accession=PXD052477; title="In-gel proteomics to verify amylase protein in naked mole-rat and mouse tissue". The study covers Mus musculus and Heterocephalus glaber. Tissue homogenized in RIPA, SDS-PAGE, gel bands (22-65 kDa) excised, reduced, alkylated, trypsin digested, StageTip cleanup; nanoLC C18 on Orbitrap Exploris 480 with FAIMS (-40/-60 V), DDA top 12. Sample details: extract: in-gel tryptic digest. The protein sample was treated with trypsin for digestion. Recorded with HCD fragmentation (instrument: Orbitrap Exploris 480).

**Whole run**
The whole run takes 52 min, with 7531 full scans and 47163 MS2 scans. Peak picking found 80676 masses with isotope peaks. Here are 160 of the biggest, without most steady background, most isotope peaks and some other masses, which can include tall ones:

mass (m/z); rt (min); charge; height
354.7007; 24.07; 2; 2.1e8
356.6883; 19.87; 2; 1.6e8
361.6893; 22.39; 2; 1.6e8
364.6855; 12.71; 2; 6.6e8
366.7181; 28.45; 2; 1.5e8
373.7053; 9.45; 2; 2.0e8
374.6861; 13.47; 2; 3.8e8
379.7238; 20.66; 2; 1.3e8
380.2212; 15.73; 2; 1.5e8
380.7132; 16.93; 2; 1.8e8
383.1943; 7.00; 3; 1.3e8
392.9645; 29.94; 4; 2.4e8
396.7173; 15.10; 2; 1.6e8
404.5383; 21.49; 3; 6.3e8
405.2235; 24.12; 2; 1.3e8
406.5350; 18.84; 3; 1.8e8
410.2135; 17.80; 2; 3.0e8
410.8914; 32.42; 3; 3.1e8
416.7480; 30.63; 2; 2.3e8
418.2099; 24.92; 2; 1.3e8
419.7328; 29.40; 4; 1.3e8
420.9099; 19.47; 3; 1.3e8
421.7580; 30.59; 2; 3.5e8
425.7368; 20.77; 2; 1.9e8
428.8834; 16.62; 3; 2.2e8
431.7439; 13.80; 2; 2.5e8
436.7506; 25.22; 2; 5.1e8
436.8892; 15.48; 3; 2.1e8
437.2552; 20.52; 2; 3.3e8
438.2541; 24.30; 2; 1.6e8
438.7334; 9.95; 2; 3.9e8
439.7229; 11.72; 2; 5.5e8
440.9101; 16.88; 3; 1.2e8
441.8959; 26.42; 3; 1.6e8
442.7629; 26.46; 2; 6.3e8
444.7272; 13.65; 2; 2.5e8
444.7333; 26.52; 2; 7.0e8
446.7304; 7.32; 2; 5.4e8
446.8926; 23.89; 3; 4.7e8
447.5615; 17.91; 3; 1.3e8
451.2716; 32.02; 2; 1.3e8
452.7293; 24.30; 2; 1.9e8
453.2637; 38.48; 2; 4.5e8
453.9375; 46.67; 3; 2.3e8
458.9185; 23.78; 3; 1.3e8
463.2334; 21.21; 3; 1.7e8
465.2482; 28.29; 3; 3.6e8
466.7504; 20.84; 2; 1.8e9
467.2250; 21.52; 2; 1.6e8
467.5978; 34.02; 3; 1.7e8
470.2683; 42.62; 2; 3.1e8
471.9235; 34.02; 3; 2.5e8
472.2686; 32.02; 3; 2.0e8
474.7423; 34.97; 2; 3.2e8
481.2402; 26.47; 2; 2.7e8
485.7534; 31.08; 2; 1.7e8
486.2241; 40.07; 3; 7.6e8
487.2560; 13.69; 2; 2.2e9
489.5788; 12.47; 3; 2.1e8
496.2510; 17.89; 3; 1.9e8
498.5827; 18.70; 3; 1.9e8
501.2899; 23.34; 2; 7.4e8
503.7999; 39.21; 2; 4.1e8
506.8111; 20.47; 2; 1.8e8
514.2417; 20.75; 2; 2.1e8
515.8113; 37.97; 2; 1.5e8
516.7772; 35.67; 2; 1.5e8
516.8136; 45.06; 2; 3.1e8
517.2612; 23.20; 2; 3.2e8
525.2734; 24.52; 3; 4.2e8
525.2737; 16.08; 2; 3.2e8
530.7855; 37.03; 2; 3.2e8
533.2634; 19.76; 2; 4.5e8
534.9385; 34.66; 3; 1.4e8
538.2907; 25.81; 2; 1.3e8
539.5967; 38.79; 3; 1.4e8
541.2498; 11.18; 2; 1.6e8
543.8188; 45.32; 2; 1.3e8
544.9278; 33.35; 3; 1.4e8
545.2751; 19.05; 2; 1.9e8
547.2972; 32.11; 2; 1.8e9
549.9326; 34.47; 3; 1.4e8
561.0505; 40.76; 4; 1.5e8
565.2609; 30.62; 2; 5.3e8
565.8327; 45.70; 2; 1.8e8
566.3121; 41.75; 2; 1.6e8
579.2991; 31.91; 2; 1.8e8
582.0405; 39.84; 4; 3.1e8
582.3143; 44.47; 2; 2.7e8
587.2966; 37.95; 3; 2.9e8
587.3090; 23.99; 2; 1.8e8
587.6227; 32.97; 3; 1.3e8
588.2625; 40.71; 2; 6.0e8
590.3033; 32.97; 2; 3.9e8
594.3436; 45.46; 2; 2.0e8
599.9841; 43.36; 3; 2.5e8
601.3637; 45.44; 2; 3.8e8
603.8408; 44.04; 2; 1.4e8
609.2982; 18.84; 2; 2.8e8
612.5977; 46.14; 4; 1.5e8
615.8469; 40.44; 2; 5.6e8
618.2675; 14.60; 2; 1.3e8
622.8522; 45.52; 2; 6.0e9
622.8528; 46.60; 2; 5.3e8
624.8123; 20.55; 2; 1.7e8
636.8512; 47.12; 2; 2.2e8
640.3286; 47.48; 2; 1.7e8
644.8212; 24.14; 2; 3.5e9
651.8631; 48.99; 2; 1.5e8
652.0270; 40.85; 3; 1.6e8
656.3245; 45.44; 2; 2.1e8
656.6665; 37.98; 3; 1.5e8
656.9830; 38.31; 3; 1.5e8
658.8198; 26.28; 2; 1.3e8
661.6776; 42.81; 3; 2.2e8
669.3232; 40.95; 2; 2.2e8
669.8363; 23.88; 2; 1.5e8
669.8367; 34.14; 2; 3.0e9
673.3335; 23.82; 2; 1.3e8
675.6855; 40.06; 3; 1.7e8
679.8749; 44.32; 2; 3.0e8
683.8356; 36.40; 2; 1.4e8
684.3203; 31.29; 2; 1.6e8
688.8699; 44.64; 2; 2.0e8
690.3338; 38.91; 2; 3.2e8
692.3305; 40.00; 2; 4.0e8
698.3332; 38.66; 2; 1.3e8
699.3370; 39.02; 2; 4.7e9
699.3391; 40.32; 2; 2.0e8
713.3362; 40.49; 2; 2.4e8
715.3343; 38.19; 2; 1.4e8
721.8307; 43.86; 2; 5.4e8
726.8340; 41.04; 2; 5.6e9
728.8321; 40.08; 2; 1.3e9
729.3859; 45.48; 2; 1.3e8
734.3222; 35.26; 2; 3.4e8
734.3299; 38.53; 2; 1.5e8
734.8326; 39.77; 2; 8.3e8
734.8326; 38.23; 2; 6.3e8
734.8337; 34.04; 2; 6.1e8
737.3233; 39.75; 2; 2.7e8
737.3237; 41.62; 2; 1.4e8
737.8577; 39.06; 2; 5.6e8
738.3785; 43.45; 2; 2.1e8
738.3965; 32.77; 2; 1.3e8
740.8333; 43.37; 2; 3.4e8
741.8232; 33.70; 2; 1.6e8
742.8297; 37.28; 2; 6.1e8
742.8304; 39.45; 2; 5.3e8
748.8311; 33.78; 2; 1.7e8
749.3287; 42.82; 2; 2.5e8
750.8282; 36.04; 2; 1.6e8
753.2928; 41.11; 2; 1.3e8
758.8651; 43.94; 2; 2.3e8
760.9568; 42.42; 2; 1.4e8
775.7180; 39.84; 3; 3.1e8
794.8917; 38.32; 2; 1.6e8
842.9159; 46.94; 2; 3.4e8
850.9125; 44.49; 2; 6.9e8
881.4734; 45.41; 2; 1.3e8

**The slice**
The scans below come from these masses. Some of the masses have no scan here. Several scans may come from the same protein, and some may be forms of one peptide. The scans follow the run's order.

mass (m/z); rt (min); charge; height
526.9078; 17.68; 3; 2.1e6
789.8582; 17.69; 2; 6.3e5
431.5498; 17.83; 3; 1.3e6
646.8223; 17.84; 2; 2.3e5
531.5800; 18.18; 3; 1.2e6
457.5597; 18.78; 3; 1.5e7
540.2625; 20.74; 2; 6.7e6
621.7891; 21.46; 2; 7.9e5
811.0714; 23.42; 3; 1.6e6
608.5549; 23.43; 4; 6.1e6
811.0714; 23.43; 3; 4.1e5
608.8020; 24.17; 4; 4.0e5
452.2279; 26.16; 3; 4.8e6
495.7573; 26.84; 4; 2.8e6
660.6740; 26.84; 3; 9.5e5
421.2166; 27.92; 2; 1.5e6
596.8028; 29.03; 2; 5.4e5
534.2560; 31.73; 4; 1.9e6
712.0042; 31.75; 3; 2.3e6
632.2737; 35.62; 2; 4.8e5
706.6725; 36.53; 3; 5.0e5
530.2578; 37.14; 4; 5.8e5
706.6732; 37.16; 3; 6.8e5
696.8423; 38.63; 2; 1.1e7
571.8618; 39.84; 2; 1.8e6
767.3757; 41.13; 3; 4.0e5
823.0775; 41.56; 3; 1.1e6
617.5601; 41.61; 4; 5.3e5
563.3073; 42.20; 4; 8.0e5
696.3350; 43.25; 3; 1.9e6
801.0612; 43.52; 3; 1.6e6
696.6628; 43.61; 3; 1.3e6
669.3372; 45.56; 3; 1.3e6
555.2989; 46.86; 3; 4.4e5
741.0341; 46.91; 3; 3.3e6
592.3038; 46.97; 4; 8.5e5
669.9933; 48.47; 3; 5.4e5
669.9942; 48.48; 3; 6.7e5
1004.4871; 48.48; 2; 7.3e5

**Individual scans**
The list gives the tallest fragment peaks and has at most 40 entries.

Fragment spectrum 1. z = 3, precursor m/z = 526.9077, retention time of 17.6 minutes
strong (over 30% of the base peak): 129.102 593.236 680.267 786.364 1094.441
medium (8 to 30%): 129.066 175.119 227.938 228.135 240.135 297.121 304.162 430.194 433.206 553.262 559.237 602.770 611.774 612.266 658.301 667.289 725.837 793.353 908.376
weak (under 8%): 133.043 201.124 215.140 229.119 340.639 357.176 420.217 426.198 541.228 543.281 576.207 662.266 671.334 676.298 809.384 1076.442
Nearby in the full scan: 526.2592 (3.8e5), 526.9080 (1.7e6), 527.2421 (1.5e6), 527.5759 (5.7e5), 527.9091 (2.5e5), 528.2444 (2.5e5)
Hits: {"GAVEKGEDLSC(cam)EER": 0.99}
Source protein: 14-3-3 protein sigma (SFN, A0A0P6J2R7, Heterocephalus glaber)
Peak assignments: y1+ +R = 175.12; y2+ +E = 304.16; y3+ +E = 433.21; y4+ +C(cam) = 593.24; y4++ = 297.12; y5+ +S = 680.27; y5++ = 340.64; y6+ +L = 793.35; y7+ +D = 908.38; y9+ +GE = 1094.44; y10++ +K = 611.77; y11++ +E = 676.30; y12++ +V = 725.84; b2+ +GA = 129.07; b3+ +V = 228.14; b4+ +E = 357.18; b7+ +KGE = 671.33; b8+ +D = 786.36; y4-NH3+ = 576.21; y5-H2O+ = 662.27; y9-H2O+ = 1076.44; y10-H2O++ = 602.77; y11-H2O++ = 667.29; internal LS = 201.12; internal VE = 229.12; internal KGED = 430.19; Imm-C(cam) = 133.04

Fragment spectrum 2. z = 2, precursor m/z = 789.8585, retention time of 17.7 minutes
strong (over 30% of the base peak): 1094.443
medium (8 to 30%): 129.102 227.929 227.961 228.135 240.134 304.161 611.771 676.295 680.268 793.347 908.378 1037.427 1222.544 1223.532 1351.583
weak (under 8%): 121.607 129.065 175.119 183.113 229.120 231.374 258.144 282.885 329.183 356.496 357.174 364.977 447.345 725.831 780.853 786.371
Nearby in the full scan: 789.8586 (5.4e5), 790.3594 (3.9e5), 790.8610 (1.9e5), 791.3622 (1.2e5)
The same neutral mass as scan 1, at another charge and at about the same time. Recurring here: scan 1's y2+, y5+, y6+, y7+, y9+, y10++, y11++ and y12++.
Hits: {"GAVEKGEDLSC(cam)EER": 0.99}
Source protein: 14-3-3 protein sigma (SFN, A0A0P6J2R7, Heterocephalus glaber)
Peak assignments: y1+ +R = 175.12; y2+ +E = 304.16; y5+ +SC(cam)E = 680.27; y6+ +L = 793.35; y7+ +D = 908.38; y8+ +E = 1037.43; y9+ +G = 1094.44; y10+ +K = 1222.54; y10++ = 611.77; y11+ +E = 1351.58; y11++ = 676.30; y12++ +V = 725.83; b2+ +GA = 129.07; b3+ +V = 228.14; b4+ +E = 357.17; b8+ = 786.37; a4+ = 329.18; prec-H2O++ = 780.85; internal VE = 229.12; internal EK-H2O = 240.13; internal EK = 258.14

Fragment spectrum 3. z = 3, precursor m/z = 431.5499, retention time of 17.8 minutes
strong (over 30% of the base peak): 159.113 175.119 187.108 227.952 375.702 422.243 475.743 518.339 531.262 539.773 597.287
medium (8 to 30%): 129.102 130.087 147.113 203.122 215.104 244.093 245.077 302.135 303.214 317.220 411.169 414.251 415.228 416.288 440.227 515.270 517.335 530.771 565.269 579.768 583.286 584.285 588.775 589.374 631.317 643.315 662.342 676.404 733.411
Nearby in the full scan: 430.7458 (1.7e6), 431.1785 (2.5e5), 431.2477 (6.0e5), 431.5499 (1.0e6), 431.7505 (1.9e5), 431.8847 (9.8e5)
Hits: {"VDQAEAFSGRGR": 0.99}
Source protein: Cytochrome P450 (LOC101716410, A0AAX6QIG1, Heterocephalus glaber)
Peak assignments: y1+ +R = 175.12; y7++ = 375.70; y8++ +E = 440.23; y9++ +A = 475.74; y10++ +Q = 539.77; y11++ +D = 597.29; b2+ +VD = 215.10; b10++ = 531.26; y5-NH3+ = 515.27; y6-NH3+ = 662.34; y10-H2O++ = 530.77; y11-NH3++ = 588.78; a2+ = 187.11; internal DQ = 244.09

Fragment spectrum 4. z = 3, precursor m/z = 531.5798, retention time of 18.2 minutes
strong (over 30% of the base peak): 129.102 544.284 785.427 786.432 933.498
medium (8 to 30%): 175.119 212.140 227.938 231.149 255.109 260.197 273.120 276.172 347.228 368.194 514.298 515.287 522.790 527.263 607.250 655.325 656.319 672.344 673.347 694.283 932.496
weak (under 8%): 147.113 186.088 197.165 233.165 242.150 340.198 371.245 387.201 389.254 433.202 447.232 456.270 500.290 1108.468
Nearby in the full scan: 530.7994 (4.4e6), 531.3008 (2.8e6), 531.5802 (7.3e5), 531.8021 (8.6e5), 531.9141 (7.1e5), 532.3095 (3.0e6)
Hits: {"GAVEKGEDLSC(pam)EER": 0.40}
Source protein: 14-3-3 protein sigma (SFN, A0A0P6J2R7, Heterocephalus glaber), if the peptide is right
Peak assignments: y1+ +R = 175.12; y3+ +EE = 433.20; y4+ +C(pam) = 607.25; y5+ +S = 694.28; y9+ = 1108.47

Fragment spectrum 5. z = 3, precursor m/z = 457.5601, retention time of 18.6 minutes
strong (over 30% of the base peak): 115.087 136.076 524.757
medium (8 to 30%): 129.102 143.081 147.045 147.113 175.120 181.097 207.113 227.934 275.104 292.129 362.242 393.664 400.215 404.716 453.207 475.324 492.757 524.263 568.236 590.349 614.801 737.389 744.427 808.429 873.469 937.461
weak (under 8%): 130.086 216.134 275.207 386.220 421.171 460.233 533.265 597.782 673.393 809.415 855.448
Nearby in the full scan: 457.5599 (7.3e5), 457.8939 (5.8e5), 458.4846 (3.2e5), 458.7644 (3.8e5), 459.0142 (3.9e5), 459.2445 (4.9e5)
Hits: {"AAYQEAM(ox)DISKK": 0.99}
Source protein: 14-3-3 protein sigma (SFN, A0A0P6J2R7, Heterocephalus glaber)
Peak assignments: y1+ +K = 147.11; y2+ +K = 275.21; y3+ +S = 362.24; y4+ +I = 475.32; y5+ +D = 590.35; y6+ +M(ox) = 737.39; y7+ +A = 808.43; y7++ = 404.72; y8+ +E = 937.46; y9++ +Q = 533.27; y10++ +Y = 614.80; b2+ +AA = 143.08; y1-H2O+ = 129.10; y1-NH3+ = 130.09; y6-CH4SO+ = 673.39; y7-CH4SO+ = 744.43; y8-CH4SO+ = 873.47; y8-H2O++ = 460.23; y9-H2O++ = 524.26; y9-NH3++ = 524.76; a2+ = 115.09; internal SK = 216.13; internal YQ = 292.13; internal YQE = 421.17; Imm-Y = 136.08

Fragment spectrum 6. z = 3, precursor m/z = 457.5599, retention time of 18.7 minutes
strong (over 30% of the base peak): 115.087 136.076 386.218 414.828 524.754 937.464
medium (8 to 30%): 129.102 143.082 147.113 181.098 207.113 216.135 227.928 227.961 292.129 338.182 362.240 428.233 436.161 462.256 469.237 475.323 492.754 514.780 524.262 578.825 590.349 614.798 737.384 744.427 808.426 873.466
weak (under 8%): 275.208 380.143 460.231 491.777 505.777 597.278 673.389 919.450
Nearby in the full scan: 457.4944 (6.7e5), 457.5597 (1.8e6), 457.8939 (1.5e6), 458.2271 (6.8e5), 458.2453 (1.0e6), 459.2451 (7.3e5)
The same precursor as scan 5 and at about the same time. Shared peaks include that scan's y2+, y3+, y4+, y5+, y6+, y7+, y8+ and y10++.
Hits: {"AAYQEAM(ox)DISKK": 0.99}
Source protein: 14-3-3 protein sigma (SFN, A0A0P6J2R7, Heterocephalus glaber)
Peak assignments: y1+ +K = 147.11; y2+ +K = 275.21; y3+ +S = 362.24; y4+ +I = 475.32; y5+ +D = 590.35; y6+ +M(ox) = 737.38; y7+ +A = 808.43; y8+ +E = 937.46; y8++ = 469.24; y10++ +YQ = 614.80; b2+ +AA = 143.08; y1-H2O+ = 129.10; y6-CH4SO+ = 673.39; y7-CH4SO+ = 744.43; y8-CH4SO+ = 873.47; y8-H2O+ = 919.45; y8-H2O++ = 460.23; y9-H2O++ = 524.26; y9-NH3++ = 524.75; a2+ = 115.09; internal SK = 216.14; internal YQ = 292.13; Imm-Y = 136.08

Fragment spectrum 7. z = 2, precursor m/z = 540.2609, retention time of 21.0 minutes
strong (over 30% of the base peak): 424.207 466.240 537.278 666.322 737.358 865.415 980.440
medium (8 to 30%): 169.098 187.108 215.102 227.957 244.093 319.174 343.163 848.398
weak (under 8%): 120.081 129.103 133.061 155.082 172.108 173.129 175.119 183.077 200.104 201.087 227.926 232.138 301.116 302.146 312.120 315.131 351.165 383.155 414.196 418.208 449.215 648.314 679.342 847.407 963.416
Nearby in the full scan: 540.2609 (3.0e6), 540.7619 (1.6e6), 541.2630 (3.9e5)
Hits: {"VDQAEAFSGR": 0.99}
Source protein: Cytochrome P450 (LOC101716410, A0AAX6QIG1, Heterocephalus glaber)
Peak assignments: y1+ +R = 175.12; y2+ +G = 232.14; y3+ +S = 319.17; y4+ +F = 466.24; y5+ +A = 537.28; y6+ +E = 666.32; y7+ +A = 737.36; y8+ +Q = 865.42; y9+ +D = 980.44; b2+ +VD = 215.10; b3+ +Q = 343.16; b4+ +A = 414.20; y3-NH3+ = 302.15; y4-NH3+ = 449.22; y6-H2O+ = 648.31; y8-H2O+ = 847.41; y8-NH3+ = 848.40; y8-H2O++ = 424.21; y9-NH3+ = 963.42; a2+ = 187.11; internal QA-CO = 172.11; internal AE-H2O = 183.08; internal QA = 200.10; internal AE = 201.09; internal DQ = 244.09; internal DQA = 315.13; Imm-F = 120.08

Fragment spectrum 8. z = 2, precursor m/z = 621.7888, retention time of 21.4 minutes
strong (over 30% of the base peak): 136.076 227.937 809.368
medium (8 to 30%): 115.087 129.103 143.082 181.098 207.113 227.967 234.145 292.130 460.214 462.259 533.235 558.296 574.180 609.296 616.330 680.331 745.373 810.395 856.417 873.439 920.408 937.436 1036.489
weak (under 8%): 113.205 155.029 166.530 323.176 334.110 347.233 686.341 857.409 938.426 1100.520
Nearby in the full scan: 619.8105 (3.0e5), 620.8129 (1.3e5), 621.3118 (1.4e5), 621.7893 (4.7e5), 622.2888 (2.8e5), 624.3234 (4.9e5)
Relative to scan 6, the neutral mass is about 128.09 Da lighter. The peaks in common include that scan's b2+. Shifted by that mass: that scan's y3+ to 234.15 (y2+ here), y4+ to 347.23 (y3+ here), y5+ to 462.26 (y4+ here), y6+ to 609.30 (y5+ here), y7+ to 680.33 (y6+ here).
Hits: {"AAYQEAM(ox)DISK": 0.99}
Source protein: 14-3-3 protein sigma (SFN, A0A0P6J2R7, Heterocephalus glaber)
Peak assignments: y2+ +SK = 234.15; y3+ +I = 347.23; y4+ +D = 462.26; y5+ +M(ox) = 609.30; y6+ +A = 680.33; y7+ +E = 809.37; y8+ +Q = 937.44; b2+ +AA = 143.08; y1-H2O+ = 129.10; y6-CH4SO+ = 616.33; y7-CH4SO+ = 745.37; y8-CH4SO+ = 873.44; y8-NH3+ = 920.41; y8-H2O++ = 460.21; a2+ = 115.09; internal YQ = 292.13; internal AM(ox)D = 334.11; Imm-Y = 136.08

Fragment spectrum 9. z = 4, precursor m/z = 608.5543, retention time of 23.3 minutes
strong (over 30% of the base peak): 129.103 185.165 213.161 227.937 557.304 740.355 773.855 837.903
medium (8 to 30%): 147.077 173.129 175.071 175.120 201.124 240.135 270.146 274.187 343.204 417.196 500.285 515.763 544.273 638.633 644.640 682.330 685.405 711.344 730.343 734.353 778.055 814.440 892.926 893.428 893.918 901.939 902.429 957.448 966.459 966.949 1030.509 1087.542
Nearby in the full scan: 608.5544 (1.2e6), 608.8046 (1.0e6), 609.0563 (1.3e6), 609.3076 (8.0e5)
Hits: {"VLSSIEQKSNEEGSEEKGPEVR": 0.99}
Source protein: 14-3-3 protein sigma (SFN, A0A0P6J2R7, Heterocephalus glaber)
Peak assignments: y1+ +R = 175.12; y2+ +V = 274.19; y4+ +PE = 500.29; y5+ +G = 557.30; y6+ +K = 685.41; y6++ = 343.20; y7+ +E = 814.44; y9+ +SE = 1030.51; y9++ = 515.76; y10+ +G = 1087.54; y10++ = 544.27; y13++ +NEE = 730.34; y14++ +S = 773.86; y15++ +K = 837.90; y16++ +Q = 901.94; y18+++ +IE = 682.33; y19+++ +S = 711.34; y20+++ +S = 740.36; y21+++ +L = 778.06; b2+ +VL = 213.16; b18++ = 966.46; b18+++ = 644.64; y16-H2O++ = 892.93; y16-NH3++ = 893.43; b18-H2O++ = 957.45; a2+ = 185.17; internal SS-CO = 147.08; internal LS-CO = 173.13; internal SS = 175.07; internal LS = 201.12

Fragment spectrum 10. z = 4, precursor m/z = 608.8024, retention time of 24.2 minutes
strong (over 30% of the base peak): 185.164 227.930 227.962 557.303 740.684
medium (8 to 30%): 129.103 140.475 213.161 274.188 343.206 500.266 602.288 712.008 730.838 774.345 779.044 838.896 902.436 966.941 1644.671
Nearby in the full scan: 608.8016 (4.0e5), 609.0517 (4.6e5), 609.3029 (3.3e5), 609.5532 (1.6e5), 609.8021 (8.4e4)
Compared with scan 9, the neutral mass is about 0.99 Da heavier. Shared peaks include that scan's b2+, y2+, y5+ and y6++. Moved by the same mass, divided by the ion's charge: that scan's b18++ to 966.94, y13++ to 730.84, y14++ to 774.35, y16++ to 902.44, y20+++ to 740.68.
Hits: {"VLSSIEQKSN(deam)EEGSEEKGPEVR": 0.75}
Source protein: 14-3-3 protein sigma (SFN, A0A0P6J2R7, Heterocephalus glaber), if the peptide is right
Peak assignments: y2+ +VR = 274.19; y5+ +GPE = 557.30; y6++ +K = 343.21; y13++ = 730.84; y14++ +S = 774.35; y16++ +QK = 902.44; y20+++ = 740.68; b2+ +VL = 213.16; b18++ = 966.94; a2+ = 185.16

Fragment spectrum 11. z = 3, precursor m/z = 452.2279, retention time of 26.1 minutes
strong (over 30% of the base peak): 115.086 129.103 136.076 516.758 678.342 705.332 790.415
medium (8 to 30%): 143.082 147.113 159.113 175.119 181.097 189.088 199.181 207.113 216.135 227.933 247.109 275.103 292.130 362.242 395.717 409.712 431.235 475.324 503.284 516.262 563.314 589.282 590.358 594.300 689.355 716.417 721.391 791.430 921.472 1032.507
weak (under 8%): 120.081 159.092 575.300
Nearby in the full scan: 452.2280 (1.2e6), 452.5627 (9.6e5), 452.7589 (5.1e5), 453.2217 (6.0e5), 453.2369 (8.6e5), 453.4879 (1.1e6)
Compared with scan 6, this peptide measures about 16.00 Da lighter. Shared peaks include scan 6's b2+, y1+, y3+, y4+ and y5+. Shifted by that mass: that scan's y6+ to 721.39, y8+ to 921.47.
Hits: {"AAYQEAMDISKK": 0.99}
Source protein: 14-3-3 protein sigma (SFN, A0A0P6J2R7, Heterocephalus glaber)
Peak assignments: y1+ +K = 147.11; y3+ +SK = 362.24; y4+ +I = 475.32; y5+ +D = 590.36; y6+ +M = 721.39; y8+ +EA = 921.47; b2+ +AA = 143.08; y1-H2O+ = 129.10; y9-NH3+ = 1032.51; y9-H2O++ = 516.26; y9-NH3++ = 516.76; a2+ = 115.09; Imm-Y = 136.08

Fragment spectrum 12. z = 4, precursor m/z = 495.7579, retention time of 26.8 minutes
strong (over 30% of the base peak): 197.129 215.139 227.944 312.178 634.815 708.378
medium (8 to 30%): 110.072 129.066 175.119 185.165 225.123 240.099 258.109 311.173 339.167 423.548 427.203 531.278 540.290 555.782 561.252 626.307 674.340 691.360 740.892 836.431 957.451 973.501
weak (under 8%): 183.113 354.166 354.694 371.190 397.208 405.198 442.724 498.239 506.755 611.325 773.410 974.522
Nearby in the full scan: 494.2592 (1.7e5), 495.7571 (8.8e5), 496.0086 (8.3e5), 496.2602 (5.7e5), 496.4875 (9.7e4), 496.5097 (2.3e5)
Hits: {"EIEQVIGTHHQPALDHR": 0.99}
Source protein: a variant or close relative of Cytochrome P450 (LOC101716410, A0AAX6QIG1, Heterocephalus glaber)
Peak assignments: y1+ +R = 175.12; y2+ +H = 312.18; y3+ +D = 427.20; y4+ +L = 540.29; y5+ +A = 611.33; y6+ +P = 708.38; y6++ = 354.69; y7+ +Q = 836.43; y8+ +H = 973.50; y9++ +H = 555.78; y11++ +GT = 634.82; y11+++ = 423.55; y12++ +I = 691.36; y13++ +V = 740.89; y11-NH3++ = 626.31; b2-H2O+ = 225.12; b3-H2O+ = 354.17; a2+ = 215.14; internal EQ-H2O = 240.10; internal EQ = 258.11; internal IEQ = 371.19; internal PALD = 397.21; Imm-H = 110.07

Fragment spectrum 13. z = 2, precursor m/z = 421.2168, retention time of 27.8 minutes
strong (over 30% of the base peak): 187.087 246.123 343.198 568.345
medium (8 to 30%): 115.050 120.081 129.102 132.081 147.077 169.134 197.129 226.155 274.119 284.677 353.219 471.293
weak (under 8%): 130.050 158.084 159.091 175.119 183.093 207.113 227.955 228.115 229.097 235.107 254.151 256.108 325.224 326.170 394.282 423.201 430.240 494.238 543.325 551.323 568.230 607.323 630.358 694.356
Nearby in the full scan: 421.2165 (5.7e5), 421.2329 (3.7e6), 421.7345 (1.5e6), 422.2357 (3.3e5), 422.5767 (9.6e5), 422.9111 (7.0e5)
Hits: {"FSLATM(ox)R": 0.90}
Source protein: a variant or close relative of Cytochrome P450 (LOC101716410, A0AAX6QIG1, Heterocephalus glaber)
Peak assignments: y1+ +R = 175.12; y3+ +TM(ox) = 423.20; y4+ +A = 494.24; y5+ +L = 607.32; y6+ +S = 694.36; b2+ +FS = 235.11; y4-CH4SO+ = 430.24; y5-CH4SO+ = 543.33; y6-CH4SO+ = 630.36; a2+ = 207.11; Imm-F = 120.08

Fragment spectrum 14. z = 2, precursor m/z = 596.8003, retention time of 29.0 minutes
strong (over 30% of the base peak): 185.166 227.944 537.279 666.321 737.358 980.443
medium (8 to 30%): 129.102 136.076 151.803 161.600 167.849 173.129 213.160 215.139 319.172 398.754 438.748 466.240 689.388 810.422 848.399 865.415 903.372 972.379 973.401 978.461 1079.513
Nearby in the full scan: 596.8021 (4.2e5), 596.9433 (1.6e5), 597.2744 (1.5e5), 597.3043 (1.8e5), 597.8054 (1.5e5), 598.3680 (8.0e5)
Compared with scan 7, this peptide measures about 113.08 Da heavier. Recurring here: scan 7's y3+, y4+, y5+, y6+, y7+, y8+ and y9+.
Hits: {"LVDQAEAFSGR": 0.99}
Source protein: Cytochrome P450 (LOC101716410, A0AAX6QIG1, Heterocephalus glaber)
Peak assignments: y3+ +SGR = 319.17; y4+ +F = 466.24; y5+ +A = 537.28; y6+ +E = 666.32; y7+ +A = 737.36; y8+ +Q = 865.42; y9+ +D = 980.44; y10+ +V = 1079.51; b2+ +LV = 213.16; a2+ = 185.17

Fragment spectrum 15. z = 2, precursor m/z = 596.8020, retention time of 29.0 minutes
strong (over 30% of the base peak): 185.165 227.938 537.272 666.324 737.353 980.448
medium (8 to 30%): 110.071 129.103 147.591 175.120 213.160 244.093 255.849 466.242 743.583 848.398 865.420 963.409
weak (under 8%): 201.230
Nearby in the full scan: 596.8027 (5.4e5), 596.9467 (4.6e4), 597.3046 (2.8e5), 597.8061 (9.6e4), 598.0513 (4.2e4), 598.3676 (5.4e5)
Same precursor as scan 14 and at about the same time. Recurring here: that scan's b2+, y4+, y6+, y7+, y8+ and y9+.
Hits: {"LVDQAEAFSGR": 0.99}
Source protein: Cytochrome P450 (LOC101716410, A0AAX6QIG1, Heterocephalus glaber)
Peak assignments: y1+ +R = 175.12; y4+ +FSG = 466.24; y6+ +EA = 666.32; y7+ +A = 737.35; y8+ +Q = 865.42; y9+ +D = 980.45; b2+ +LV = 213.16; y8-NH3+ = 848.40; a2+ = 185.17; internal DQ = 244.09

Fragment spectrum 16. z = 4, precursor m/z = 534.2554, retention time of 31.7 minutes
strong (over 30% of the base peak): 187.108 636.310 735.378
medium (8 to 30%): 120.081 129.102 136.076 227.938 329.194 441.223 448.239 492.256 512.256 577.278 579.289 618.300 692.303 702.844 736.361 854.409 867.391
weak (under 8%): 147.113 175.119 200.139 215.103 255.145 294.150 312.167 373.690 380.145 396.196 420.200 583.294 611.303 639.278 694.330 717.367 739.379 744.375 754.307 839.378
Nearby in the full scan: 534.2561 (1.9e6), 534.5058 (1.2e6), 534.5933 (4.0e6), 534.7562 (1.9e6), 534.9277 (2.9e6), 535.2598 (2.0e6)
Hits: {"AKLAEQAERYEDM(ox)AAFM(ox)K": 0.90}
Source protein: 14-3-3 protein sigma (SFN, A0A0P6J2R7, Heterocephalus glaber)
Peak assignments: y1+ +K = 147.11; y2+ +M(ox) = 294.15; y3+ +F = 441.22; y4+ +A = 512.26; y5+ +A = 583.29; b2+ +AK = 200.14; b12++ = 702.84; y1-H2O+ = 129.10; b12-NH3++ = 694.33; Imm-F = 120.08; Imm-Y = 136.08
Likely also present: IDKTDYMVGSYGPR/3 at m/z 534.59, with y1+ = 175.12; y3+ = 329.19; y4+ = 492.26; y5+ = 579.29; y6+ = 636.31; y7+ = 735.38; b7+ = 867.39

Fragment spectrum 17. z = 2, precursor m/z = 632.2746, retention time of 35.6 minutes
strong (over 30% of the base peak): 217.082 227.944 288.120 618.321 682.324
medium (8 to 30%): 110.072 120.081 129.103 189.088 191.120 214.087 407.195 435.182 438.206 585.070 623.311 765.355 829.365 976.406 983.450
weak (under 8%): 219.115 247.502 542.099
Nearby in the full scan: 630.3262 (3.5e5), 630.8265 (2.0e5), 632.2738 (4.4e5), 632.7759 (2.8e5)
Hits: {"SEAFM(ox)PFSM(ox)GK": 0.99}
Source protein: a variant or close relative of Cytochrome P450 (LOC101716410, A0AAX6QIG1, Heterocephalus glaber)
Peak assignments: y4+ = 438.21; y6+ +PF = 682.32; y7+ +M(ox) = 829.37; b2+ +SE = 217.08; b3+ +A = 288.12; b4+ +F = 435.18; y1-H2O+ = 129.10; y6-CH4SO+ = 618.32; a2+ = 189.09; a4+ = 407.20; internal AF-CO = 191.12; internal AF = 219.12; Imm-F = 120.08

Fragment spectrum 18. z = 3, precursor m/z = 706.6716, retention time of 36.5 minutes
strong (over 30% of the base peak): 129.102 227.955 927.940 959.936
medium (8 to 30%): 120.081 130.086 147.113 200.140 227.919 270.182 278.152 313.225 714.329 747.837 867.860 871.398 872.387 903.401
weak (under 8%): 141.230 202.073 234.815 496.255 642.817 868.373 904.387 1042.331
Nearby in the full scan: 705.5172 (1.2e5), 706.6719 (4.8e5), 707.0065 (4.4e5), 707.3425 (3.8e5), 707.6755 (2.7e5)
Compared with scan 16, this peptide measures about 16.00 Da lighter. Recurring here: that scan's b2+ and y1+. Shifted by that mass: scan 16's y2+ to 278.15, y4+ to 496.26.
Hits: {"AKLAEQAERYEDM(ox)AAFMK": 0.90}
Source protein: 14-3-3 protein sigma (SFN, A0A0P6J2R7, Heterocephalus glaber)
Peak assignments: y1+ +K = 147.11; y2+ +M = 278.15; y4+ +AF = 496.26; y6+ +M(ox)A = 714.33; y14++ = 867.86; y15++ +A = 903.40; y16++ +L = 959.94; b2+ +AK = 200.14; b3+ +L = 313.23; y1-H2O+ = 129.10; y1-NH3+ = 130.09; y15-CH4SO++ = 871.40; y16-CH4SO++ = 927.94; Imm-F = 120.08

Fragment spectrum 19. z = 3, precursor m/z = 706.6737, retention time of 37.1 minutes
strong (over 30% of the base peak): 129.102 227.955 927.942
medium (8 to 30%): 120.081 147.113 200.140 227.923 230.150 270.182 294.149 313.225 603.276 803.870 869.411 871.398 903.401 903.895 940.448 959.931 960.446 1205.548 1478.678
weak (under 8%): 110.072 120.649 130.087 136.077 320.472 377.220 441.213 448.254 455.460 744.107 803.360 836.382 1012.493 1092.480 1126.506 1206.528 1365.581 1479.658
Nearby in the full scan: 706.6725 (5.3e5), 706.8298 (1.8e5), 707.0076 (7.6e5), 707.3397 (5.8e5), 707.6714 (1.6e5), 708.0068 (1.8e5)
Same precursor as scan 18. A modification may sit on another residue here, which would move the fragments between the two sites. Shared peaks include that scan's b2+, b3+, y1+, y15++ and y16++.
Hits: {"AKLAEQAERYEDMAAFM(ox)K": 0.90}
Source protein: 14-3-3 protein sigma (SFN, A0A0P6J2R7, Heterocephalus glaber)
Peak assignments: y1+ +K = 147.11; y2+ +M(ox) = 294.15; y3+ +F = 441.21; y13++ = 803.36; y15++ +AE = 903.40; y16++ +L = 959.93; b2+ +AK = 200.14; b3+ +L = 313.23; b14++ = 803.87; y1-H2O+ = 129.10; y1-NH3+ = 130.09; y2-CH4SO+ = 230.15; y3-CH4SO+ = 377.22; y4-CH4SO+ = 448.25; y15-CH4SO++ = 871.40; y16-CH4SO++ = 927.94; Imm-F = 120.08; Imm-Y = 136.08; y15++ isotope = 903.90

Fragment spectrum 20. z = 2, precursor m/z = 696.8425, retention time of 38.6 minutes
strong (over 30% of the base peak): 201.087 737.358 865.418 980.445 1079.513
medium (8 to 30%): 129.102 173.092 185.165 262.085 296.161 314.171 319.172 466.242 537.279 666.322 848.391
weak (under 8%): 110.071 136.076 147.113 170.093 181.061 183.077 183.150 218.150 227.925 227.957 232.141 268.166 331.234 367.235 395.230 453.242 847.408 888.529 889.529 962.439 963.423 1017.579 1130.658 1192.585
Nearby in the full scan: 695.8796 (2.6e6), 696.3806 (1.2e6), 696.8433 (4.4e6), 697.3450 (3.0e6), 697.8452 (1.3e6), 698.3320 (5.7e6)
Against scan 15, this peptide measures about 200.08 Da heavier. Recurring here: scan 15's y4+, y6+, y7+, y8+ and y9+.
Hits: {"EALVDQAEAFSGR": 0.99}
Source protein: Cytochrome P450 (LOC101716410, A0AAX6QIG1, Heterocephalus glaber)
Peak assignments: y2+ +GR = 232.14; y3+ +S = 319.17; y4+ +F = 466.24; y5+ +A = 537.28; y6+ +E = 666.32; y7+ +A = 737.36; y8+ +Q = 865.42; y9+ +D = 980.45; y10+ +V = 1079.51; b2+ +EA = 201.09; b3+ +L = 314.17; y8-H2O+ = 847.41; y8-NH3+ = 848.39; y9-H2O+ = 962.44; y9-NH3+ = 963.42; b2-H2O+ = 183.08; b3-H2O+ = 296.16; b4-H2O+ = 395.23; a2+ = 173.09

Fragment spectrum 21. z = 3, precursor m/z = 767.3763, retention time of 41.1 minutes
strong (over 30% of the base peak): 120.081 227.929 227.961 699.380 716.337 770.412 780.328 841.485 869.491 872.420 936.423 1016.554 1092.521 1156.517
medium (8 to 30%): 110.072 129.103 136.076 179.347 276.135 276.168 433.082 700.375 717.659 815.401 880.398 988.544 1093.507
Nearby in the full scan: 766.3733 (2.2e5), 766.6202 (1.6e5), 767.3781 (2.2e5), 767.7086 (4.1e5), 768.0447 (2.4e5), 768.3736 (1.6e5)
Hits: {"GRIASVDAVFQGYGVSM(ox)ANGER": 0.90}
Source protein: Cytochrome P450 (LOC101716410, A0AAX6QIG1, Heterocephalus glaber)
Peak assignments: y7+ = 780.33; y9+ +GV = 936.42; y11+ +GY = 1156.52; b7+ = 699.38; b8+ +A = 770.41; b9+ +V = 869.49; b10+ +F = 1016.55; y7-CH4SO+ = 716.34; y8-CH4SO+ = 815.40; y9-CH4SO+ = 872.42; internal FQ = 276.14; Imm-F = 120.08; Imm-Y = 136.08

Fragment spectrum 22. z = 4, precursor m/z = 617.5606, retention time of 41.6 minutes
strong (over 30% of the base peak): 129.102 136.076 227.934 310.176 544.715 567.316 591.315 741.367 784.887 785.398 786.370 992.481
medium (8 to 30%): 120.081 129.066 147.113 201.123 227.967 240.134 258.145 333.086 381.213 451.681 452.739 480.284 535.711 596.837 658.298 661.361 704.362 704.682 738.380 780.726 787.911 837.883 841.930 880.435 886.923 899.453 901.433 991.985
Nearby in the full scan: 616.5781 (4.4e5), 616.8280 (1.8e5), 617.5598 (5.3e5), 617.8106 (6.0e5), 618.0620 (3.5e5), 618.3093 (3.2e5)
Against scan 1, the neutral mass is about 888.51 Da heavier. The peaks in common include scan 1's b2+ and b8+. Shifted by that mass, divided by the ion's charge: that scan's y4++ to 741.37 (y12++ here), y5++ to 784.89 (y13++ here).
Hits: {"GAVEKGEDLSC(cam)EERNLLSVAYK": 0.99}
Source protein: 14-3-3 protein sigma (SFN, A0A0P6J2R7, Heterocephalus glaber)
Peak assignments: y1+ +K = 147.11; y2+ +Y = 310.18; y3+ +A = 381.21; y4+ +V = 480.28; y5+ +S = 567.32; y10++ = 596.84; y11++ +E = 661.36; y12++ +C(cam) = 741.37; y13++ +S = 784.89; y17++ = 991.99; y18+++ +K = 704.36; b2+ +GA = 129.07; b8+ = 786.37; b9+ +L = 899.45; b15++ = 837.88; y1-H2O+ = 129.10; internal SVA-H2O = 240.13; internal SVA = 258.15; Imm-Y = 136.08; y17++ isotope = 992.48

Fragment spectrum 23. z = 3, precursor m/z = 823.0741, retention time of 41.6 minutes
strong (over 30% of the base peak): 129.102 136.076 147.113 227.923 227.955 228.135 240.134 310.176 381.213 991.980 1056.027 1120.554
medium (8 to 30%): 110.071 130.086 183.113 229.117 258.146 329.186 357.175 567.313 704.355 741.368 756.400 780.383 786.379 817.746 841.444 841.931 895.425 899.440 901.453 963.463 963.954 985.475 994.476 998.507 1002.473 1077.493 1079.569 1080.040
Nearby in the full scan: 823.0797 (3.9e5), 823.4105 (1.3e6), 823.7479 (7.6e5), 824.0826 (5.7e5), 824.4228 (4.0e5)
The same neutral mass as scan 22, in a different charge state and at about the same time. Recurring here: that scan's b9+, y1+, y2+, y3+, y5+, y12++ and y17++.
Hits: {"GAVEKGEDLSC(cam)EERNLLSVAYK": 0.99}
Source protein: 14-3-3 protein sigma (SFN, A0A0P6J2R7, Heterocephalus glaber)
Peak assignments: y1+ +K = 147.11; y2+ +Y = 310.18; y3+ +A = 381.21; y5+ +SV = 567.31; y12++ = 741.37; y14++ +LS = 841.44; y16++ +ED = 963.46; y17++ +G = 991.98; y18++ +K = 1056.03; y19++ +E = 1120.55; b3+ +GAV = 228.14; b4+ +E = 357.18; b9+ = 899.44; b18++ = 994.48; y1-H2O+ = 129.10; y1-NH3+ = 130.09; b18-H2O++ = 985.48; internal VE = 229.12; internal EK-H2O = 240.13; internal EK = 258.15; Imm-Y = 136.08

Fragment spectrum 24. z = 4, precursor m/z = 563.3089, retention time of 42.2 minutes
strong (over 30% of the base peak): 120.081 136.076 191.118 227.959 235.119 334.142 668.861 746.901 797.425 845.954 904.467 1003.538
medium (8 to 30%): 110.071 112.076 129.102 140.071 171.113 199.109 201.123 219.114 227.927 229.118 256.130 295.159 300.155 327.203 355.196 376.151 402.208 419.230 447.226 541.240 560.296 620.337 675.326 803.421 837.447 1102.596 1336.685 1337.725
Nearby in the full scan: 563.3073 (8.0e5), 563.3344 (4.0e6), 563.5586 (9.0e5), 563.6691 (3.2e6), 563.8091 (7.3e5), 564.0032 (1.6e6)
Hits: {"FADLLPTGVPHVVTKDTHFR": 0.99}
Source protein: a variant or close relative of Cytochrome P450 (LOC101716410, A0AAX6QIG1, Heterocephalus glaber)
Peak assignments: y4+ = 560.30; y5+ +D = 675.33; y6+ +K = 803.42; y6++ = 402.21; y7+ +T = 904.47; y8+ +V = 1003.54; y9+ +V = 1102.60; y10++ +H = 620.34; y11++ +P = 668.86; y13++ +GV = 746.90; y14++ +T = 797.43; b2+ +FA = 219.11; b3+ +D = 334.14; b4+ +L = 447.23; b16++ = 845.95; b16-NH3++ = 837.45; a2+ = 191.12; a4+ = 419.23; internal PT-CO = 171.11; internal PT = 199.11; internal VT = 201.12; internal DL = 229.12; internal PH = 235.12; internal PTG = 256.13; internal ADL = 300.16; Imm-H = 110.07; Imm-F = 120.08

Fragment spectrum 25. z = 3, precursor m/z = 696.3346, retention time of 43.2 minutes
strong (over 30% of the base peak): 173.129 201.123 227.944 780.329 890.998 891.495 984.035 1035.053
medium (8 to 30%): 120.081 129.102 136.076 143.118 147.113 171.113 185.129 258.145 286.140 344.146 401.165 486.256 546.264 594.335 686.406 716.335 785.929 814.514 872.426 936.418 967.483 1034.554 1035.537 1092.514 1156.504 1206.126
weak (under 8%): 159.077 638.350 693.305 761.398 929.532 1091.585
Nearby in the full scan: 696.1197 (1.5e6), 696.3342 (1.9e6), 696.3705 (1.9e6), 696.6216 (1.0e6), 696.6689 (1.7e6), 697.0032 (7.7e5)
Relative to scan 21, the neutral mass is about 213.13 Da lighter. Recurring here: that scan's y7+, y9+ and y11+. Shifted by that mass: scan 21's b7+ to 486.26 (b5+ here).
Hits: {"IASVDAVFQGYGVSM(ox)ANGER": 0.90}
Source protein: Cytochrome P450 (LOC101716410, A0AAX6QIG1, Heterocephalus glaber)
Peak assignments: y5+ = 546.26; y6+ +M(ox) = 693.31; y7+ +S = 780.33; y9+ +GV = 936.42; y11+ +GY = 1156.50; b2+ +IA = 185.13; b5+ +SVD = 486.26; y7-CH4SO+ = 716.34; y9-CH4SO+ = 872.43; y11-CH4SO+ = 1092.51; b7-H2O+ = 638.35; Imm-F = 120.08; Imm-Y = 136.08

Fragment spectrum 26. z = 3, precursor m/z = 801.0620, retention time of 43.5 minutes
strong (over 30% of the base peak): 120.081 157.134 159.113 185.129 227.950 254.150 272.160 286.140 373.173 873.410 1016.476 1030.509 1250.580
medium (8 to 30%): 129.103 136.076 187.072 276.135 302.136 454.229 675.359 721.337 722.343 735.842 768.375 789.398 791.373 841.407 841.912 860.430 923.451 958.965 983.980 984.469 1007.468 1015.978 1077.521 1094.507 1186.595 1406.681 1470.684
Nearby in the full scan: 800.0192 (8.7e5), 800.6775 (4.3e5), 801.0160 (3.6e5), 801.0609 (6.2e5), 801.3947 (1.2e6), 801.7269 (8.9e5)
Compared with scan 25, the neutral mass is about 314.18 Da heavier. Shared peaks include that scan's b2+. Moved by the same mass: that scan's y5+ to 860.43 (y7+ here), y6+ to 1007.47 (y8+ here), y7+ to 1094.51 (y9+ here), y9+ to 1250.58 (y11+ here), y11+ to 1470.68 (y13+ here).
Hits: {"IASVDAVFQGYGVSM(ox)ANGERWK": 0.99}
Source protein: Cytochrome P450 (LOC101716410, A0AAX6QIG1, Heterocephalus glaber)
Peak assignments: y5+ = 675.36; y6+ +N = 789.40; y7+ +A = 860.43; y8+ +M(ox) = 1007.47; y9+ +S = 1094.51; y11+ +GV = 1250.58; y13+ +GY = 1470.68; y13++ = 735.84; y15++ +FQ = 873.41; y18++ +DAV = 1015.98; b2+ +IA = 185.13; b3+ +S = 272.16; y1-H2O+ = 129.10; y9-CH4SO+ = 1030.51; y11-CH4SO+ = 1186.60; y13-CH4SO+ = 1406.68; y14-NH3++ = 791.37; y15-CH4SO++ = 841.41; y18-CH4SO++ = 983.98; b3-H2O+ = 254.15; a2+ = 157.13; internal DA = 187.07; internal FQ = 276.14; internal VDA = 286.14; internal SVD = 302.14; internal ASVD = 373.17; Imm-F = 120.08; Imm-Y = 136.08; y15-CH4SO++ isotope = 841.91; y18++ isotope = 1016.48

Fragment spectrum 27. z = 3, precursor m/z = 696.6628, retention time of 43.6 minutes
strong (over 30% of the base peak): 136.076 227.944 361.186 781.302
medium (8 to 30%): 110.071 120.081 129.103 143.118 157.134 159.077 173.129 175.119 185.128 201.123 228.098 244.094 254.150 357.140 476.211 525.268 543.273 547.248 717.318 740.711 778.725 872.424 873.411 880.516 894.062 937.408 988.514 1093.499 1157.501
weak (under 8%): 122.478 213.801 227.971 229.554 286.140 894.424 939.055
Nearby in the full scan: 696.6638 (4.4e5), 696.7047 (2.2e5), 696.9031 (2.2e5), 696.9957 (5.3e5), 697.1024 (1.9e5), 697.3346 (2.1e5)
Compared with scan 25, the neutral mass is about 0.98 Da heavier. The peaks in common include that scan's b2+. Shifted by that mass: scan 25's y5+ to 547.25, y7+ to 781.30, y9+ to 937.41, y11+ to 1157.50.
Hits: {"IASVDAVFQGYGVSM(ox)AN(deam)GER": 0.90}
Source protein: Cytochrome P450 (LOC101716410, A0AAX6QIG1, Heterocephalus glaber)
Peak assignments: y1+ +R = 175.12; y3+ +GE = 361.19; y4+ +N(deam) = 476.21; y5+ +A = 547.25; y7+ +SM(ox) = 781.30; y9+ +GV = 937.41; y11+ +GY = 1157.50; b2+ +IA = 185.13; b10+ = 988.51; y7-CH4SO+ = 717.32; y9-CH4SO+ = 873.41; y11-CH4SO+ = 1093.50; b3-H2O+ = 254.15; a2+ = 157.13; internal AN(deam)G = 244.09; internal VDA = 286.14; Imm-F = 120.08; Imm-Y = 136.08

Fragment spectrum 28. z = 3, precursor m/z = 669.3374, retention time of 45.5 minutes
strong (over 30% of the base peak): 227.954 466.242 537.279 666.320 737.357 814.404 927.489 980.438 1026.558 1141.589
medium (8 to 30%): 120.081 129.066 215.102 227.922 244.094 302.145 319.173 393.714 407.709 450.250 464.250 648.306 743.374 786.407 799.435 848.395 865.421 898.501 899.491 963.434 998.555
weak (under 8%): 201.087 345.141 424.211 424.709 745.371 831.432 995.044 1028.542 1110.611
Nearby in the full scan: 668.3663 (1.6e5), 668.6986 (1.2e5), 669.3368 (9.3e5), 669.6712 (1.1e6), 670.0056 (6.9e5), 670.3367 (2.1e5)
Compared with scan 20, this peptide measures about 613.32 Da heavier. The peaks in common include scan 20's y3+, y4+, y5+, y6+, y7+, y8+ and y9+. Shifted by that mass: that scan's b2+ to 814.40 (b8+ here), b3+ to 927.49 (b9+ here).
Hits: {"GADTIREALVDQAEAFSGR": 0.99}
Source protein: a variant or close relative of Cytochrome P450 (LOC101716410, A0AAX6QIG1, Heterocephalus glaber)
Peak assignments: y3+ +SGR = 319.17; y4+ +F = 466.24; y5+ +A = 537.28; y6+ +E = 666.32; y7+ +A = 737.36; y8+ +Q = 865.42; y9+ +D = 980.44; y15++ = 831.43; b2+ +GA = 129.07; b3+ +D = 244.09; b4+ +T = 345.14; b7+ +IRE = 743.37; b8+ +A = 814.40; b8++ = 407.71; b9+ +L = 927.49; b9++ = 464.25; b10+ +V = 1026.56; b11+ +D = 1141.59; y3-NH3+ = 302.15; y6-H2O+ = 648.31; y8-NH3+ = 848.40; y8-H2O++ = 424.21; a8+ = 786.41; a9+ = 899.49; internal EA = 201.09; internal VD = 215.10; Imm-F = 120.08

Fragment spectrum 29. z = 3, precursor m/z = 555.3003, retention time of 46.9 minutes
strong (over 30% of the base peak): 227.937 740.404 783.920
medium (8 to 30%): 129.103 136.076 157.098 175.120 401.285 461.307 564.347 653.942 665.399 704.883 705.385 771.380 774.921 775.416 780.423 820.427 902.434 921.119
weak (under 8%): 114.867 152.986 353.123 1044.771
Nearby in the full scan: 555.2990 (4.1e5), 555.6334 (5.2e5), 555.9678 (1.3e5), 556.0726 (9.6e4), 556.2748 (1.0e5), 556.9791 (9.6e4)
Hits: {"PSAPRDFIDTYLLR": 0.99}
Source protein: a variant or close relative of Cytochrome P450 (LOC101716410, A0AAX6QIG1, Heterocephalus glaber)
Peak assignments: y1+ +R = 175.12; y3+ +LL = 401.29; y4+ +Y = 564.35; y5+ +T = 665.40; y6+ +D = 780.42; y11++ = 704.88; y12++ +A = 740.40; y13++ +S = 783.92; b7+ = 771.38; y13-H2O++ = 774.92; y13-NH3++ = 775.42; a2+ = 157.10; Imm-Y = 136.08; y11++ isotope = 705.39

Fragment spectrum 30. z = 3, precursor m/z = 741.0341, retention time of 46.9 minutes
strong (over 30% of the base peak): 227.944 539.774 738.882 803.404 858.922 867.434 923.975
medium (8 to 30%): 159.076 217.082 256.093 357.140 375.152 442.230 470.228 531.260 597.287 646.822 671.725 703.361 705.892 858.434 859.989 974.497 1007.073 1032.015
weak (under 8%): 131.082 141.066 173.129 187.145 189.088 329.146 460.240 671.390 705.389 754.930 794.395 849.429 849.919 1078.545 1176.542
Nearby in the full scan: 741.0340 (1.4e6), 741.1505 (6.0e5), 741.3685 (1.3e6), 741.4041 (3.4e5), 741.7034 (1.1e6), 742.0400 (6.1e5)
Hits: {"GTDTIQEALVDQAEAFSGRGR": 0.99}
Source protein: Cytochrome P450 (LOC101716410, A0AAX6QIG1, Heterocephalus glaber)
Peak assignments: y10+ = 1078.55; y10++ = 539.77; y11++ +D = 597.29; y12++ +V = 646.82; y13++ +L = 703.36; y14++ +A = 738.88; y15++ +E = 803.40; y16++ +Q = 867.43; y17++ +I = 923.98; y18++ +T = 974.50; y19++ +D = 1032.02; b2+ +GT = 159.08; b4+ +DT = 375.15; y10-NH3++ = 531.26; y11-NH3+ = 1176.54; y15-H2O++ = 794.40; y16-H2O++ = 858.43; y16-NH3++ = 858.92; b2-H2O+ = 141.07; b3-H2O+ = 256.09; b4-H2O+ = 357.14; b5-H2O+ = 470.23; a2+ = 131.08; internal TD-CO = 189.09; internal TD = 217.08; internal QEA = 329.15; internal IQEA = 442.23

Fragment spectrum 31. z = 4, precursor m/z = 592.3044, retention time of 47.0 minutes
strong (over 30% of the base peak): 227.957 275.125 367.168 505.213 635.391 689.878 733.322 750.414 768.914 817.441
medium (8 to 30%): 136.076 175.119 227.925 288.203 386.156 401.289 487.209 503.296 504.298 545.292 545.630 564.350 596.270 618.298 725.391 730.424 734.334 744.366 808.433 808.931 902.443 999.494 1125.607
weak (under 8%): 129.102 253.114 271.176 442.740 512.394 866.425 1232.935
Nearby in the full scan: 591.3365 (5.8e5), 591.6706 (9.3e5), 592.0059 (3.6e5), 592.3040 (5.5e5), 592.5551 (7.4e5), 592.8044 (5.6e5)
Hits: {"HHETLDPSAPRDFIDAYLLR": 0.99}
Source protein: a variant or close relative of Cytochrome P450 (LOC101716410, A0AAX6QIG1, Heterocephalus glaber)
Peak assignments: y1+ +R = 175.12; y2+ +L = 288.20; y3+ +L = 401.29; y4+ +Y = 564.35; y5+ +A = 635.39; y6+ +D = 750.41; y9+ +DFI = 1125.61; y11++ +PR = 689.88; y12++ +A = 725.39; y13++ +S = 768.91; y14++ +P = 817.44; y14+++ = 545.29; b2+ +HH = 275.13; b4+ +ET = 505.21; b4++ = 253.11; b5+ +L = 618.30; b6+ +D = 733.32; b6++ = 367.17; y2-NH3+ = 271.18; y14-H2O++ = 808.43; y14-NH3++ = 808.93; y15-NH3++ = 866.43; b3-H2O+ = 386.16; b4-H2O+ = 487.21; internal PRDFID = 744.37; Imm-Y = 136.08; y14+++ isotope = 545.63

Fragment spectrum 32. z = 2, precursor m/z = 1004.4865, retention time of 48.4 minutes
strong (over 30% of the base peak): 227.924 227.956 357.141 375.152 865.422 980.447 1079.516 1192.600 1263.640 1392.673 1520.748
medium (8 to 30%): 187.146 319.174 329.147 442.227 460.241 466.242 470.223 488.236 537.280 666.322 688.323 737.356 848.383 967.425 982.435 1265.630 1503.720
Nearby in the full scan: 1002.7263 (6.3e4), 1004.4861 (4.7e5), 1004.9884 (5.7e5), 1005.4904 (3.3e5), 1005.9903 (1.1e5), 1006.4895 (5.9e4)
Against scan 20, this peptide measures about 615.29 Da heavier. The peaks in common include scan 20's y3+, y4+, y5+, y6+, y7+, y8+, y9+ and y10+.
Hits: {"GTDTIQEALVDQAEAFSGR": 0.99}
Source protein: Cytochrome P450 (LOC101716410, A0AAX6QIG1, Heterocephalus glaber)
Peak assignments: y3+ +SGR = 319.17; y4+ +F = 466.24; y5+ +A = 537.28; y6+ +E = 666.32; y7+ +A = 737.36; y8+ +Q = 865.42; y9+ +D = 980.45; y10+ +V = 1079.52; y11+ +L = 1192.60; y12+ +A = 1263.64; y13+ +E = 1392.67; y14+ +Q = 1520.75; b4+ = 375.15; b5+ +I = 488.24; y8-NH3+ = 848.38; y13-NH3++ = 688.32; y14-NH3+ = 1503.72; b4-H2O+ = 357.14; b5-H2O+ = 470.22; a5+ = 460.24; internal QEA = 329.15

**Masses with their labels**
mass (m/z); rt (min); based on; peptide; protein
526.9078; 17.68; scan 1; GAVEKGEDLSC(cam)EER; SFN
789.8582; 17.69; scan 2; GAVEKGEDLSC(cam)EER; SFN
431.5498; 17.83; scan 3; VDQAEAFSGRGR; Cytochrome P450 (A0AAX6QIG1)
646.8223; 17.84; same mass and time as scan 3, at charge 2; VDQAEAFSGRGR; Cytochrome P450 (A0AAX6QIG1)
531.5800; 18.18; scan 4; GAVEKGEDLSC(pam)EER (only a guess); SFN, if the peptide is right
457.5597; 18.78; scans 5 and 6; AAYQEAM(ox)DISKK; SFN
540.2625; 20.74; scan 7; VDQAEAFSGR; Cytochrome P450 (A0AAX6QIG1)
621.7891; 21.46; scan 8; AAYQEAM(ox)DISK; SFN
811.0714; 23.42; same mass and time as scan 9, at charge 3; VLSSIEQKSNEEGSEEKGPEVR; SFN
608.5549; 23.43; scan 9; VLSSIEQKSNEEGSEEKGPEVR; SFN
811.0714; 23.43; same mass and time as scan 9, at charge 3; VLSSIEQKSNEEGSEEKGPEVR; SFN
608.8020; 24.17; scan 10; VLSSIEQKSN(deam)EEGSEEKGPEVR (uncertain); SFN, if the peptide is right
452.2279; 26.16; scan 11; AAYQEAMDISKK; SFN
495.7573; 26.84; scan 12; EIEQVIGTHHQPALDHR; a variant or close relative of Cytochrome P450 (A0AAX6QIG1)
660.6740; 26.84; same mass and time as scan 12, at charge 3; EIEQVIGTHHQPALDHR; a variant or close relative of Cytochrome P450 (A0AAX6QIG1)
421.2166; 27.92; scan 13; FSLATM(ox)R; a variant or close relative of Cytochrome P450 (A0AAX6QIG1)
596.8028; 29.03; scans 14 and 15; LVDQAEAFSGR; Cytochrome P450 (A0AAX6QIG1)
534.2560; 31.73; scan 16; AKLAEQAERYEDM(ox)AAFM(ox)K; SFN
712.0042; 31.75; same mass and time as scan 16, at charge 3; AKLAEQAERYEDM(ox)AAFM(ox)K; SFN
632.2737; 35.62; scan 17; SEAFM(ox)PFSM(ox)GK; a variant or close relative of Cytochrome P450 (A0AAX6QIG1)
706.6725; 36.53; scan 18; AKLAEQAERYEDM(ox)AAFMK; SFN
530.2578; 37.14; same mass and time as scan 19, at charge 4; AKLAEQAERYEDMAAFM(ox)K; SFN
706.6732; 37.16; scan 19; AKLAEQAERYEDMAAFM(ox)K; SFN
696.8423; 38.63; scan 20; EALVDQAEAFSGR; Cytochrome P450 (A0AAX6QIG1)
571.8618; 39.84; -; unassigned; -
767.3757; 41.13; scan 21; GRIASVDAVFQGYGVSM(ox)ANGER; Cytochrome P450 (A0AAX6QIG1)
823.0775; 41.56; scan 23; GAVEKGEDLSC(cam)EERNLLSVAYK; SFN
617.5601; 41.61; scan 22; GAVEKGEDLSC(cam)EERNLLSVAYK; SFN
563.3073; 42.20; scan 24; FADLLPTGVPHVVTKDTHFR; a variant or close relative of Cytochrome P450 (A0AAX6QIG1)
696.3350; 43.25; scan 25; IASVDAVFQGYGVSM(ox)ANGER; Cytochrome P450 (A0AAX6QIG1)
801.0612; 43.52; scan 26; IASVDAVFQGYGVSM(ox)ANGERWK; Cytochrome P450 (A0AAX6QIG1)
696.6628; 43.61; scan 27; IASVDAVFQGYGVSM(ox)AN(deam)GER; Cytochrome P450 (A0AAX6QIG1)
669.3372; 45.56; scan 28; GADTIREALVDQAEAFSGR; a variant or close relative of Cytochrome P450 (A0AAX6QIG1)
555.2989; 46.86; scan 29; PSAPRDFIDTYLLR; a variant or close relative of Cytochrome P450 (A0AAX6QIG1)
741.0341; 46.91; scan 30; GTDTIQEALVDQAEAFSGRGR; Cytochrome P450 (A0AAX6QIG1)
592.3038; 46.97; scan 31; HHETLDPSAPRDFIDAYLLR; a variant or close relative of Cytochrome P450 (A0AAX6QIG1)
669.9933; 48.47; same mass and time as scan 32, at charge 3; GTDTIQEALVDQAEAFSGR; Cytochrome P450 (A0AAX6QIG1)
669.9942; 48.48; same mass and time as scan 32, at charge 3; GTDTIQEALVDQAEAFSGR; Cytochrome P450 (A0AAX6QIG1)
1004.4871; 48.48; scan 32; GTDTIQEALVDQAEAFSGR; Cytochrome P450 (A0AAX6QIG1)

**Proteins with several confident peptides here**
- Scans 1, 2, 5, 6, 8, 9, 11, 16, 18, 19, 22 and 23: 6 peptides of 14-3-3 protein sigma (SFN, A0A0P6J2R7, Heterocephalus glaber). These scans cover residues 88-127, 139-160 and 227-238 of its 326 residues. Scans 4 and 10 may belong here too.
- Scans 3, 7, 12, 13, 14, 15, 17, 20, 21, 24, 25, 26, 27, 28, 29, 30, 31 and 32: 16 peptides of Cytochrome P450 (LOC101716410, A0AAX6QIG1, Heterocephalus glaber) or of its close relatives.